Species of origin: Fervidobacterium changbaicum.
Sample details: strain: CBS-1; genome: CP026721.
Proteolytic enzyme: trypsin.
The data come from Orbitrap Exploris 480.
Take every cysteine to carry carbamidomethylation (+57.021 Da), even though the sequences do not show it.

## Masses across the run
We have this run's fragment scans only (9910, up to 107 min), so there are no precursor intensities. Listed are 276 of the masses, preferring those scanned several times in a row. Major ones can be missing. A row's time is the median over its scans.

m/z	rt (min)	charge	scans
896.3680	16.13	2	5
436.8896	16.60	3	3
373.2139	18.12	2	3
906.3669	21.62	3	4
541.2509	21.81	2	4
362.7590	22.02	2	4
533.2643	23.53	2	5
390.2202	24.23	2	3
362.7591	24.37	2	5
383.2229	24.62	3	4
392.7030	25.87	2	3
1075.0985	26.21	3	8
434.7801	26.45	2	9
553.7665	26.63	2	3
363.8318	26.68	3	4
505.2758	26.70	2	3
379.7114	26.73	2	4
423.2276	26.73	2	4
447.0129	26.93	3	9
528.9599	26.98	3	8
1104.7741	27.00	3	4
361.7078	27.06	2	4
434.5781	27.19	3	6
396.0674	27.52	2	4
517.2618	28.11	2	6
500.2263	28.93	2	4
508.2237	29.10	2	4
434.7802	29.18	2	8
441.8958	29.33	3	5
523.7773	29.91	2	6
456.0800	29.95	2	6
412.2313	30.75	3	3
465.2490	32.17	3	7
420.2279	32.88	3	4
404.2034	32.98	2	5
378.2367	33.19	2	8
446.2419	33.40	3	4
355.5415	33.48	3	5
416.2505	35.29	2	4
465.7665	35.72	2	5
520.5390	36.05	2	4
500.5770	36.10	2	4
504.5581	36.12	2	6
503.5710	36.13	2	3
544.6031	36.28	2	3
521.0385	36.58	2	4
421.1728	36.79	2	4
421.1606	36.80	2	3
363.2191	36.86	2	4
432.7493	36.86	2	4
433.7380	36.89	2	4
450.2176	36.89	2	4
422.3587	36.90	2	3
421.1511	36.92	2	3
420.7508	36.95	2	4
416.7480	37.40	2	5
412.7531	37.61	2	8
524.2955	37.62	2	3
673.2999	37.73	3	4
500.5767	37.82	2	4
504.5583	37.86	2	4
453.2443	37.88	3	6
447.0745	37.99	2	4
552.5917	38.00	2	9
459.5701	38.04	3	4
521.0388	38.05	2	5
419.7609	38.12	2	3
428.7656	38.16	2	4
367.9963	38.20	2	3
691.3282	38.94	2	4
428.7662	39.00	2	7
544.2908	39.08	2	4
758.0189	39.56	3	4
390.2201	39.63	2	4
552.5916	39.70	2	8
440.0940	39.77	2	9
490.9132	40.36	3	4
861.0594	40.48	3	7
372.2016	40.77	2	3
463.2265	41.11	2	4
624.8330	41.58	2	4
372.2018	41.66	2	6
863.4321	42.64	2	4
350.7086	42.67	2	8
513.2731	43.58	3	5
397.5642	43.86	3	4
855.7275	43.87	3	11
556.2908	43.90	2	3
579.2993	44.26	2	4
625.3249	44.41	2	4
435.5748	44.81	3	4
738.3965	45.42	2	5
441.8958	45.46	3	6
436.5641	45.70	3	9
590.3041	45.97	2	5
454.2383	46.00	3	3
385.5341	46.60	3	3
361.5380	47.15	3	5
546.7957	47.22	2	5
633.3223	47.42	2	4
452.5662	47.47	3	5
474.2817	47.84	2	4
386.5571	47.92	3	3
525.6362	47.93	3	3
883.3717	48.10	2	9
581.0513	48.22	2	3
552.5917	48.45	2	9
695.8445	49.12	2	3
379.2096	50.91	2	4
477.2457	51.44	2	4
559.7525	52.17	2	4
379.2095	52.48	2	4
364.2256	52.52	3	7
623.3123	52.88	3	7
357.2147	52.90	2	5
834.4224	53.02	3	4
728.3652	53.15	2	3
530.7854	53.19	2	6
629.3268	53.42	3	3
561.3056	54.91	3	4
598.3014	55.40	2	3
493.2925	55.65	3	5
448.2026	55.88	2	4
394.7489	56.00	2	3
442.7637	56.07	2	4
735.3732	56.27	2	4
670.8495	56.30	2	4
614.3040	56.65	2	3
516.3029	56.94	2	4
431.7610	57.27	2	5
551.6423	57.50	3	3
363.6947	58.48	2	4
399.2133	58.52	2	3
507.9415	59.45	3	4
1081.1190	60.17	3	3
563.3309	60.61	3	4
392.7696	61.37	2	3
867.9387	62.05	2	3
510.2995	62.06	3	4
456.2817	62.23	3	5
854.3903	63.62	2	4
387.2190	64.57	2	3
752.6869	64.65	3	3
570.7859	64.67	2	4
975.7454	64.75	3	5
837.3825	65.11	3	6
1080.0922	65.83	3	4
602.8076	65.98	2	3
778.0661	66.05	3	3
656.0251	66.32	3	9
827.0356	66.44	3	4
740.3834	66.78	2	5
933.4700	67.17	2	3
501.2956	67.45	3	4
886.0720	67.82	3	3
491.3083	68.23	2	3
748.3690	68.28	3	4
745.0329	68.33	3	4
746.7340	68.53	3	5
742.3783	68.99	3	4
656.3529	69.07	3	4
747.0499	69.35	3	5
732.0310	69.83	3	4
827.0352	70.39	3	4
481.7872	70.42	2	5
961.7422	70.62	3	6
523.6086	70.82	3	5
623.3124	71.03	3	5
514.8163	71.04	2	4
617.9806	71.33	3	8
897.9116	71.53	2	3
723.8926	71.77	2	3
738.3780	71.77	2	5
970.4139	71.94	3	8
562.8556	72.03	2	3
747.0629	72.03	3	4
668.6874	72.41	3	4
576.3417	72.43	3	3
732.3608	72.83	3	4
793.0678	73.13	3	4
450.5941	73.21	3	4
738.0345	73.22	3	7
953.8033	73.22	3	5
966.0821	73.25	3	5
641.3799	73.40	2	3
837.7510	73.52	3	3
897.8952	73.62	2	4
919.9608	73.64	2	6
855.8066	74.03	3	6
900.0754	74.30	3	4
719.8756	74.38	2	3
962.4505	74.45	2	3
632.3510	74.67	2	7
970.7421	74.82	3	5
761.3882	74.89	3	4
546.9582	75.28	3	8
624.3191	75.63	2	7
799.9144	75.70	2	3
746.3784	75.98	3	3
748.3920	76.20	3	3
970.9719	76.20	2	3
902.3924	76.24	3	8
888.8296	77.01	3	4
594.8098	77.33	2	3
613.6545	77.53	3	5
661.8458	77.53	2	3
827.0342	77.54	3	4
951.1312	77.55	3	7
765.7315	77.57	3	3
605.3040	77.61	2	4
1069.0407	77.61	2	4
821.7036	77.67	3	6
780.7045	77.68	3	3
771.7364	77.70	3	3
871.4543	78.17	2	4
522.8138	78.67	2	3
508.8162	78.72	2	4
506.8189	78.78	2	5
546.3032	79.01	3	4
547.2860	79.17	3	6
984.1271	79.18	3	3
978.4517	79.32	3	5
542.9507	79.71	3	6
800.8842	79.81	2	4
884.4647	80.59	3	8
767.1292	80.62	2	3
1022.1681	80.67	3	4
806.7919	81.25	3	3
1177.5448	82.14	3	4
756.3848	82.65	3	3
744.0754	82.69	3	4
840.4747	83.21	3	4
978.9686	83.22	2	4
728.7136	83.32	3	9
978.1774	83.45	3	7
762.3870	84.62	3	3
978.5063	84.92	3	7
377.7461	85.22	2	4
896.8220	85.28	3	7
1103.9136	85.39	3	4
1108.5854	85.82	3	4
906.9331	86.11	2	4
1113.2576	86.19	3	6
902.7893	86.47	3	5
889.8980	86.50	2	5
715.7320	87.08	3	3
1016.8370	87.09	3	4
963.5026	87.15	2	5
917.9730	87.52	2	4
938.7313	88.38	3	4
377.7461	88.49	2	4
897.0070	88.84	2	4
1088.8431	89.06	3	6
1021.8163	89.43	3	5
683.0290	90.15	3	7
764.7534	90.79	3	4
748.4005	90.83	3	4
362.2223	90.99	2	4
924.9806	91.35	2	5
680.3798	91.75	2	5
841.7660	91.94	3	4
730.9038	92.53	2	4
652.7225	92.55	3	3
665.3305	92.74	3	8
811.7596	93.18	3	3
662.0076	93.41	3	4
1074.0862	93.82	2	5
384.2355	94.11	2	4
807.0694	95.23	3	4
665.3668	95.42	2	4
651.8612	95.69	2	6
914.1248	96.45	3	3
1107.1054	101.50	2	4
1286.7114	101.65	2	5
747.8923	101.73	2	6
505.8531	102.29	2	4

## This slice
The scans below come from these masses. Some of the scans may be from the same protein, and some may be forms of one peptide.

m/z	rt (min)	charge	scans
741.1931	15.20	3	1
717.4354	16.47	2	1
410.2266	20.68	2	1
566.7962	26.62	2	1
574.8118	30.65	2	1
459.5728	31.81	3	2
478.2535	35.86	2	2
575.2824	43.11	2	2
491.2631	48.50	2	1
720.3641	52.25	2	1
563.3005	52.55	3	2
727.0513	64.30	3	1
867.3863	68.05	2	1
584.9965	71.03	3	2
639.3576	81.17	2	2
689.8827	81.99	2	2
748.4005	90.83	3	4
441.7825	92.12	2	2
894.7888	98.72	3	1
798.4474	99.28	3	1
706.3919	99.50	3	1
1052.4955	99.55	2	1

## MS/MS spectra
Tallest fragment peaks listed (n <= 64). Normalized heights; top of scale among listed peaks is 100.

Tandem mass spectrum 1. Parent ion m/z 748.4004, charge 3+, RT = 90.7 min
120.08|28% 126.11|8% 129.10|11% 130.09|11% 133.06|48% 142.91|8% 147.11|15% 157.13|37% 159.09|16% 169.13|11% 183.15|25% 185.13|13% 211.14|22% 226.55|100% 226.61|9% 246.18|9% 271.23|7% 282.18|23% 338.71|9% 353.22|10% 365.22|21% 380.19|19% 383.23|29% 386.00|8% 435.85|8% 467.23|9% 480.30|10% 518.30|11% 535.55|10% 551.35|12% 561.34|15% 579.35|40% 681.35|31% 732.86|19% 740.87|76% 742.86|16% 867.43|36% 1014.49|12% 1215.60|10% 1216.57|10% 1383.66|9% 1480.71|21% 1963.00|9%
Peptide candidates:
- AIPLATPVPPANSFWYNSAVK [99%]
From: ABC transporter substrate-binding protein (CBS1_04840, A0ABX5QRL8)
Fragment annotation:
120.08: immonium F
129.10: y1-H2O
130.09: y1-NH3
147.11: y1
157.13: a2
159.09: immonium W
183.15: internal-IP-CO
185.13: b2
211.14: internal-IP
246.18: y2
282.18: b3
365.22: internal-VPPA
380.19: internal-PPAN
383.23: internal-PLAT
467.23: internal-PPANS
518.30: y5
579.35: internal-PLATPV
681.35: y6
740.87: y13²⁺
867.43: y7
1014.49: y8
1215.60: y10
1383.66: y12
1480.71: y13

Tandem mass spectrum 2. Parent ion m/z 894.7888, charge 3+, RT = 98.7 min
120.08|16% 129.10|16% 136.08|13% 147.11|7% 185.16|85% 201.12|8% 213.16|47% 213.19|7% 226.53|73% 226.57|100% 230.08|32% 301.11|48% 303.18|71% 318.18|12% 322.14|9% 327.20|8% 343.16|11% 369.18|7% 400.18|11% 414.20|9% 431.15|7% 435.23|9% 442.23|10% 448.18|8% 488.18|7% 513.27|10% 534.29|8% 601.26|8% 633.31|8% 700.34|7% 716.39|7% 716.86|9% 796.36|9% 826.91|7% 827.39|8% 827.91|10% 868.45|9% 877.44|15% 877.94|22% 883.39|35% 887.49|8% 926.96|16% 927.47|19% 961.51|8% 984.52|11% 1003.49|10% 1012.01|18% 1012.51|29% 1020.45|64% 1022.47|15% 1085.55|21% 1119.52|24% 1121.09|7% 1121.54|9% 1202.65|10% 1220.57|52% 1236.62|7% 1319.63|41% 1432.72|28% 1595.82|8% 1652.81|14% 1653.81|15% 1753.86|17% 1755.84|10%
Peptide candidates:
- VINDAFGIVTGYLVTVHSYTNDQR [99%]
From: Glyceraldehyde-3-phosphate dehydrogenase (gap, A0ABX5QUE6)
Fragment annotation:
120.08: immonium F
136.08: immonium Y
185.16: a2
201.12: internal-VT
213.16: b2
230.08: internal-ND
301.11: internal-NDA
303.18: y2
318.18: internal-FGI
322.14: internal-TGY
327.20: b3
343.16: internal-IND
414.20: internal-INDA
435.23: internal-TGYL
442.23: b4
448.18: internal-NDAF
513.27: b5
700.34: b7-NH3
716.86: y12²⁺
796.36: y6
826.91: y14²⁺
877.44: y15²⁺
877.94: y15²⁺ M+1
883.39: y7
926.96: y16²⁺
1003.49: y18-NH3²⁺
1012.01: y18²⁺
1012.51: y18²⁺ M+1
1020.45: y8
1085.55: y19²⁺
1119.52: y9
1220.57: y10
1319.63: y11
1432.72: y12
1652.81: y14
1653.81: y14 M+1
1753.86: y15

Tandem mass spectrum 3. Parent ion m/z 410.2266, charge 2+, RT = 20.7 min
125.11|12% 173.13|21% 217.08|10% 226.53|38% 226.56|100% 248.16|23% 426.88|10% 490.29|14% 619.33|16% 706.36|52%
Peptide candidates:
- LSELETK [99%]
From: Uncharacterized protein (CBS1_07115, A0ABX5QTR5)
Fragment annotation:
173.13: a2
248.16: y2
490.29: y4
619.33: y5
706.36: y6

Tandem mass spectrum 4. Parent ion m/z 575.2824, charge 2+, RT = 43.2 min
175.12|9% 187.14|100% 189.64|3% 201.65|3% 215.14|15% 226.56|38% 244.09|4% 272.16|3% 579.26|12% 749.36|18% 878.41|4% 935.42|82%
Peptide candidates:
- TIGEGLSMGER [99%]
From: ABC transporter substrate-binding protein (CBS1_04840, A0ABX5QRL8)
Fragment annotation:
175.12: y1
187.14: a2
215.14: b2
244.09: internal-GEG
272.16: b3
579.26: y5
749.36: y7
878.41: y8
935.42: y9

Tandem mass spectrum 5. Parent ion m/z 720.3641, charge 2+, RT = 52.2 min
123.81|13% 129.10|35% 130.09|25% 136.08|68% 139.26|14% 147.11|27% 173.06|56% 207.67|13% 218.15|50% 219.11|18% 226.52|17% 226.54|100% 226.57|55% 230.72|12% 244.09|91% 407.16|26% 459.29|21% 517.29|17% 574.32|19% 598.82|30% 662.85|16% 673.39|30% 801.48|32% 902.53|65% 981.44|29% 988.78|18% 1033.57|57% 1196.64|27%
Peptide candidates:
- DGAYMTKVDLQAK [99%]
From: Keratin, type II cytoskeletal 1 (KRT1, P04264, Homo sapiens) (or a close relative), a common contaminant
Fragment annotation:
129.10: y1-H2O
130.09: y1-NH3
136.08: immonium Y
147.11: y1
173.06: b2
218.15: y2
244.09: b3
407.16: b4
459.29: y4
517.29: y9²⁺
574.32: y5
598.82: y10²⁺
662.85: y12²⁺
673.39: y6
801.48: y7
902.53: y8
981.44: b9
1033.57: y9
1196.64: y10

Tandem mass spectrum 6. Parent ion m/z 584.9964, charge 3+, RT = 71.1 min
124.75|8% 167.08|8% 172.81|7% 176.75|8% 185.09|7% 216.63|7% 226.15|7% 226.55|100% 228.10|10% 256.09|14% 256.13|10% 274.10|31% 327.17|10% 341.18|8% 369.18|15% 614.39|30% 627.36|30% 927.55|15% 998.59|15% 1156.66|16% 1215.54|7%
Peptide candidates:
- DGTLIPSAAAEIPKIEK [90%]
From: ABC transporter substrate-binding protein (CBS1_04840, A0ABX5QRL8)
Fragment annotation:
167.08: internal-PS-H2O
185.09: internal-PS
226.15: internal-PK
256.09: b3-H2O
274.10: b3
327.17: internal-PSAA
369.18: b4-H2O
614.39: y5
627.36: y12²⁺
927.55: y8
998.59: y9
1156.66: y11

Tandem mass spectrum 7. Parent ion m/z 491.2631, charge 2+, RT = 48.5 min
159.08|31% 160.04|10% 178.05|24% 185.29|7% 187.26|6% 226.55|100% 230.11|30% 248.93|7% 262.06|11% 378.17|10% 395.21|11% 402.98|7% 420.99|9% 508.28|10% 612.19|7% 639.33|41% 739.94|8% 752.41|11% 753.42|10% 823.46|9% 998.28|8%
Peptide candidates:
- TGAIMLYGR [99%]
From: DUF5666 domain-containing protein (CBS1_07550, A0ABX5QT40)
Fragment annotation:
159.08: b2
230.11: b3
378.17: y3-NH3
395.21: y3
508.28: y4
639.33: y5
752.41: y6
823.46: y7

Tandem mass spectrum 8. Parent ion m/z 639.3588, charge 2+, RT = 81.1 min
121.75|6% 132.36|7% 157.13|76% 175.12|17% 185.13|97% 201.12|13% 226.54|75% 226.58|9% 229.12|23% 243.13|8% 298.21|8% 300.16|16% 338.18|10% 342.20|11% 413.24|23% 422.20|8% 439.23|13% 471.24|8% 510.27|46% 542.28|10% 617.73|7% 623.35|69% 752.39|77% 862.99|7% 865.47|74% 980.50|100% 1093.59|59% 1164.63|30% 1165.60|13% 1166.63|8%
Peptide candidates:
- LALDLEIATYR [50%]
- LALDIEIATYR [50%]
Mass alone cannot separate the I and L versions.
From: Keratin, type II cytoskeletal 1 (KRT1, P04264, Homo sapiens) (or a close relative), a common contaminant
Fragment annotation, taking the likeliest candidate:
157.13: a2
175.12: y1
185.13: b2
201.12: internal-LD-CO
229.12: internal-LD
243.13: internal-LE
298.21: b3
300.16: internal-ALD
338.18: y2
342.20: internal-LDL
413.24: b4
422.20: y3-NH3
439.23: y3
471.24: internal-LDLE
510.27: y4
623.35: y5
752.39: y6
865.47: y7
980.50: y8
1093.59: y9
1164.63: y10

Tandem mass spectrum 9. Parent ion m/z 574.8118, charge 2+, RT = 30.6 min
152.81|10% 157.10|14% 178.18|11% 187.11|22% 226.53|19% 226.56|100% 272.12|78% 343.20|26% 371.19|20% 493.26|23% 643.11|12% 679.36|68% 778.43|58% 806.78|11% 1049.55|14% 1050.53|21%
Peptide candidates:
- VGDVVSVTGSTK [99%]
From: DUF5666 domain-containing protein (CBS1_07550, A0ABX5QT40)
Fragment annotation:
157.10: b2
187.11: internal-VS
272.12: b3
343.20: a4
371.19: b4
493.26: y5
679.36: y7
778.43: y8
1049.55: y11

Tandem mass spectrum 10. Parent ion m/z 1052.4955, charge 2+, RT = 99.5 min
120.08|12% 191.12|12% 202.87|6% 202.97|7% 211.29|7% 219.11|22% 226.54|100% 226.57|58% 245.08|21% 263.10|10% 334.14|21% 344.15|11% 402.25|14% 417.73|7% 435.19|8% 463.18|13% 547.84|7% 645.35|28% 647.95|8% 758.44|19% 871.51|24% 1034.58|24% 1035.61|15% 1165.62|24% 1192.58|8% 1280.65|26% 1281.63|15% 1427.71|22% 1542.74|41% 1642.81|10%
Peptide candidates:
- AFDEVDFDMYILGWGIGR [99%]
From: ABC transporter substrate-binding protein (CBS1_04840, A0ABX5QRL8)
Fragment annotation:
120.08: immonium F
191.12: a2
219.11: b2
245.08: internal-DE
263.10: internal-FD
334.14: b3
344.15: internal-DEV
402.25: y4
435.19: a4
463.18: b4
645.35: y6
758.44: y7
871.51: y8
1034.58: y9
1165.62: y10
1280.65: y11
1427.71: y12
1542.74: y13

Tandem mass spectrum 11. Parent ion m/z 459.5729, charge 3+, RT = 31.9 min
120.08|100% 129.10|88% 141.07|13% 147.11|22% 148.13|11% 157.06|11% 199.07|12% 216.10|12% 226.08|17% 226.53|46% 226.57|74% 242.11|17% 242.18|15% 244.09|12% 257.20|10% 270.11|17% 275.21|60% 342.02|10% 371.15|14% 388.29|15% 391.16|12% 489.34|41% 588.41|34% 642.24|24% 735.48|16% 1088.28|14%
Peptide candidates: no confident match

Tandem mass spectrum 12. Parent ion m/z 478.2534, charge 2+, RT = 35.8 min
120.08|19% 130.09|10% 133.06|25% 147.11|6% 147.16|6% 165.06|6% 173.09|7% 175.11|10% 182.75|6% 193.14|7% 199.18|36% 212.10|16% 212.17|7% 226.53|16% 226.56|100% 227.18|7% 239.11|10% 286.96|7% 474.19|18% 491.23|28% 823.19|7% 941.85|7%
Peptide candidates: no reliable match

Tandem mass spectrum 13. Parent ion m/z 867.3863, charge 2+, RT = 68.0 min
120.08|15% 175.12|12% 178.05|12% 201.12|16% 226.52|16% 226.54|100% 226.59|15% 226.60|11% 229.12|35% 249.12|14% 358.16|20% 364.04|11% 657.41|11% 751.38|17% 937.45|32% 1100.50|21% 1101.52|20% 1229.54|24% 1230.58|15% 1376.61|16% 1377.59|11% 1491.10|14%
Peptide candidates:
- VEEFEYADTFEQAR [99%]
From: ABC transporter substrate-binding protein (CBS1_04840, A0ABX5QRL8)
Fragment annotation:
120.08: immonium F
175.12: y1
201.12: a2
229.12: b2
249.12: internal-TF
358.16: b3
751.38: y6
937.45: y8
1100.50: y9
1229.54: y10
1376.61: y11

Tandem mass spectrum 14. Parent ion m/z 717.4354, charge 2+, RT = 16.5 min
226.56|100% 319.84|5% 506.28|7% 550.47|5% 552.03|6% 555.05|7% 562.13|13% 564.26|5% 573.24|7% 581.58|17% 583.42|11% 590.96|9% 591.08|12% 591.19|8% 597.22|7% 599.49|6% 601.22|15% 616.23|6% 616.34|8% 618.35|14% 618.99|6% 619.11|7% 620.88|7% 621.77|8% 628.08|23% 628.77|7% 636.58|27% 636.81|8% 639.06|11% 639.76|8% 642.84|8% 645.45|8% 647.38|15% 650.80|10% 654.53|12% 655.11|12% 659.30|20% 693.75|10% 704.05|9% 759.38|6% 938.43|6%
Peptide candidates: not identified

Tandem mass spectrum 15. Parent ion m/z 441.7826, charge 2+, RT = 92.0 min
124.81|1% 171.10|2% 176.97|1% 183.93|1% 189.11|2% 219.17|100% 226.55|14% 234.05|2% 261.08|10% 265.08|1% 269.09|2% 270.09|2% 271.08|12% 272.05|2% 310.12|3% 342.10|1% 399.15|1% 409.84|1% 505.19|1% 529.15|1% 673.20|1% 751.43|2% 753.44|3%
Peptide candidates: unassigned

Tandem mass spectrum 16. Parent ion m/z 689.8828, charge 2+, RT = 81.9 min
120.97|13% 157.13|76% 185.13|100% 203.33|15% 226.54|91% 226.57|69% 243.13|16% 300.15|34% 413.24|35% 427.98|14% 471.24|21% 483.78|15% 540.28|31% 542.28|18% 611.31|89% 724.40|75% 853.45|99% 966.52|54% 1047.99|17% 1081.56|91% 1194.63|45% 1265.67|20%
Peptide candidates:
- LALDLEIATYRT [99%]
From: Keratin, type II cytoskeletal 1 (KRT1, P04264, Homo sapiens) (or a close relative), a common contaminant
Fragment annotation:
157.13: a2
185.13: b2
243.13: internal-LE
300.15: internal-ALD
413.24: b4
471.24: internal-LDLE
540.28: y4
611.31: y5
724.40: y6
853.45: y7
966.52: y8
1081.56: y9
1194.63: y10
1265.67: y11

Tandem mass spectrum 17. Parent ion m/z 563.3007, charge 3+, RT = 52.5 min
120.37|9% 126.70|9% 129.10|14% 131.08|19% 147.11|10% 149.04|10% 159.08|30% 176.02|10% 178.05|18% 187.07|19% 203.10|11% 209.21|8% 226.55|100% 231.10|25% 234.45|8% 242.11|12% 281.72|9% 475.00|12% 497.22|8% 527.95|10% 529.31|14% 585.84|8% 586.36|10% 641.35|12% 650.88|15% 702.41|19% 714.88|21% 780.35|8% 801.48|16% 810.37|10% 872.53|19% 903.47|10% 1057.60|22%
Peptide candidates:
- ASTEELNAAVKDLQAK [99%]
From: Uncharacterized protein (CBS1_07115, A0ABX5QTR5)
Fragment annotation:
129.10: y1-H2O
131.08: a2
147.11: y1
159.08: b2
242.11: b3-H2O
529.31: y10²⁺
585.84: y11²⁺
641.35: y12-H2O²⁺
702.41: y6
714.88: y13²⁺
801.48: y7
872.53: y8
1057.60: y10

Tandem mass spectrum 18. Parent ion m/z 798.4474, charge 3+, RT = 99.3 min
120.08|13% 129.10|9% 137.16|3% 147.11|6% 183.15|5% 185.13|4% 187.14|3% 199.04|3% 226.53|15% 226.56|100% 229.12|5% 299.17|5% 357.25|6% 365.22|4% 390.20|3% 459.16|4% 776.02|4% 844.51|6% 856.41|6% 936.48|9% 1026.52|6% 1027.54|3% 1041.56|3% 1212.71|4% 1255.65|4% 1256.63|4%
Peptide candidates:
- ANLEVDVAIAGAGPSALALAIELSK [60%]
Fragment annotation:
129.10: y1-H2O
147.11: y1
299.17: b3
844.51: y8
1212.71: y12

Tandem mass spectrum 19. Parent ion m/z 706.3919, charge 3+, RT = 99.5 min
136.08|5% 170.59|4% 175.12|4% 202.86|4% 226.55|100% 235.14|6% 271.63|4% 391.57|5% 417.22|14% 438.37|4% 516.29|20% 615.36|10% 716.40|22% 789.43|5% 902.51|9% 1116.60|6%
Peptide candidates:
- VYNGILEIVVDSVTVVGNAR [90%]
From: DUF5666 domain-containing protein (CBS1_07550, A0ABX5QT40)
Fragment annotation:
136.08: immonium Y
175.12: y1
235.14: a2
417.22: y4
516.29: y5
615.36: y6
716.40: y7
789.43: b7
902.51: b8
1116.60: y11

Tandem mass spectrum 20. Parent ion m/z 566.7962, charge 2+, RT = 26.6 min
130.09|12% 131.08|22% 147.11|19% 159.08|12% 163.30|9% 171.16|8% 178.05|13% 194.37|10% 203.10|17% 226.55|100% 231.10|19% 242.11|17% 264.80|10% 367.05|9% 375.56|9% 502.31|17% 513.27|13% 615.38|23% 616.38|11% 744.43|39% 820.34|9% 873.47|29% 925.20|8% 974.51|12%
Peptide candidates:
- ASTEELNAAVK [99%]
From: Uncharacterized protein (CBS1_07115, A0ABX5QTR5)
Fragment annotation:
130.09: y1-NH3
131.08: a2
147.11: y1
159.08: b2
203.10: internal-TE-CO
231.10: internal-TE
242.11: b3-H2O
615.38: y6
744.43: y7
873.47: y8
974.51: y9

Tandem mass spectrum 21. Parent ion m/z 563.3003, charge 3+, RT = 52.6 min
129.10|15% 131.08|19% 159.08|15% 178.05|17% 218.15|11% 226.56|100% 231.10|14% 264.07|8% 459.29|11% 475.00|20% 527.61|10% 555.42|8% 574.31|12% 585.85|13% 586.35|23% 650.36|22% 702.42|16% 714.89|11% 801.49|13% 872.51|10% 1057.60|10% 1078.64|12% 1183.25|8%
The same precursor as scan 17 and at about the same time. The peaks in common include scan 17's b2, y6, y7, y8, y10, y11²⁺ and y13²⁺.
Peptide candidates:
- ASTEELNAAVKDLQAK [99%]
From: Uncharacterized protein (CBS1_07115, A0ABX5QTR5)
Fragment annotation:
129.10: y1-H2O
131.08: a2
159.08: b2
218.15: y2
231.10: internal-TE
459.29: y4
574.31: y5
585.85: y11²⁺
650.36: y12²⁺
702.42: y6
714.89: y13²⁺
801.49: y7
872.51: y8
1057.60: y10

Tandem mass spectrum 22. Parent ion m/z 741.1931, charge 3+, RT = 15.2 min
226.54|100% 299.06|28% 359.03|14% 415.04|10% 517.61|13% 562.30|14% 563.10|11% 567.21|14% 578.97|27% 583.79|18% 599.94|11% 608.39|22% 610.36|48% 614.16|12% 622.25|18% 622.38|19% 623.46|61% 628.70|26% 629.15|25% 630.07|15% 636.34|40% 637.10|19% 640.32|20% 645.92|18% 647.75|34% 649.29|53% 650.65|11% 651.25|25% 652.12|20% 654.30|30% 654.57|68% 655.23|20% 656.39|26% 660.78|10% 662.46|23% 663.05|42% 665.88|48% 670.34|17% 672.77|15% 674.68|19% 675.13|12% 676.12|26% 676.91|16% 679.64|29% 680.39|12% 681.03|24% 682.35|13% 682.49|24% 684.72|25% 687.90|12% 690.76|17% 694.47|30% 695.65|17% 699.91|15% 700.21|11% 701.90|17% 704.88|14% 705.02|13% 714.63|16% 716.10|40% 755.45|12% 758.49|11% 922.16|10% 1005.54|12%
Peptide candidates: unidentified

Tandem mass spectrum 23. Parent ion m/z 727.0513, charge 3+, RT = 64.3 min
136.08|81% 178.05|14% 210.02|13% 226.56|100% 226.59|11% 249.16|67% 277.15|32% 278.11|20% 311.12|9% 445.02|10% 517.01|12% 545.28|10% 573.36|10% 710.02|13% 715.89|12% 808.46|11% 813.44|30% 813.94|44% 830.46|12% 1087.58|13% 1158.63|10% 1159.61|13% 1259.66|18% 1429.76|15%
Peptide candidates:
- YIYNPVGLTAGEAEQLKGQK [90%]
From: ABC transporter substrate-binding protein (CBS1_04840, A0ABX5QRL8)
Fragment annotation:
136.08: immonium Y
249.16: a2
277.15: b2
278.11: internal-YN
813.44: y16²⁺
813.94: y16²⁺ M+1
830.46: y7
1087.58: y10
1259.66: y12
1429.76: y14

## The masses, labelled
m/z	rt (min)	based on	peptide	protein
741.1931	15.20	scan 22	no label	-
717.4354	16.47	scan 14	no label	-
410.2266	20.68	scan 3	LSELETK	Uncharacterized protein (A0ABX5QTR5)
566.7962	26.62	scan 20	ASTEELNAAVK	Uncharacterized protein (A0ABX5QTR5)
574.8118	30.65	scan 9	VGDVVSVTGSTK	DUF5666 domain-containing protein (A0ABX5QT40)
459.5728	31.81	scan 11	no label	-
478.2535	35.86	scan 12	no label	-
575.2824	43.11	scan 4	TIGEGLSMGER	ABC transporter substrate-binding protein (A0ABX5QRL8)
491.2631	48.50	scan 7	TGAIMLYGR	DUF5666 domain-containing protein (A0ABX5QT40)
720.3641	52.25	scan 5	DGAYMTKVDLQAK	KRT1 of Homo sapiens (or a close relative), a contaminant
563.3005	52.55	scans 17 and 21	ASTEELNAAVKDLQAK	Uncharacterized protein (A0ABX5QTR5)
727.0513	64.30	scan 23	YIYNPVGLTAGEAEQLKGQK	ABC transporter substrate-binding protein (A0ABX5QRL8)
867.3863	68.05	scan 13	VEEFEYADTFEQAR	ABC transporter substrate-binding protein (A0ABX5QRL8)
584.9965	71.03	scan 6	DGTLIPSAAAEIPKIEK	ABC transporter substrate-binding protein (A0ABX5QRL8)
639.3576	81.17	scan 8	LALDLEIATYR (I or L uncertain)	KRT1 of Homo sapiens (or a close relative), a contaminant
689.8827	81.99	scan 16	LALDLEIATYRT	KRT1 of Homo sapiens (or a close relative), a contaminant
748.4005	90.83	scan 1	AIPLATPVPPANSFWYNSAVK	ABC transporter substrate-binding protein (A0ABX5QRL8)
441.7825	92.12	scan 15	no label	-
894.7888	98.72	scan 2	VINDAFGIVTGYLVTVHSYTNDQR	gap
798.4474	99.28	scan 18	ANLEVDVAIAGAGPSALALAIELSK (uncertain)	-
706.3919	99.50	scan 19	VYNGILEIVVDSVTVVGNAR	DUF5666 domain-containing protein (A0ABX5QT40)
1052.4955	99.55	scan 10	AFDEVDFDMYILGWGIGR	ABC transporter substrate-binding protein (A0ABX5QRL8)

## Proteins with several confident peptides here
- Scans 1, 4, 6, 10, 13 and 23: 6 peptides of ABC transporter substrate-binding protein (CBS1_04840, A0ABX5QRL8). These scans cover residues 63-79, 290-309, 360-391, 484-501 and 534-547 of its 604 residues.
- Scans 3, 17, 20 and 21: 3 peptides of Uncharacterized protein (CBS1_07115, A0ABX5QTR5). These scans cover residues 109-115 and 304-319 of its 360 residues.
- Scans 5, 8 and 16: 3 peptides of Keratin, type II cytoskeletal 1 (KRT1, P04264, Homo sapiens), a common contaminant. These scans cover residues 292-304 and 473-484 of its 644 residues.
- Scans 7, 9 and 19: 3 peptides of DUF5666 domain-containing protein (CBS1_07550, A0ABX5QT40). These scans cover residues 411-419 and 427-458 of its 546 residues.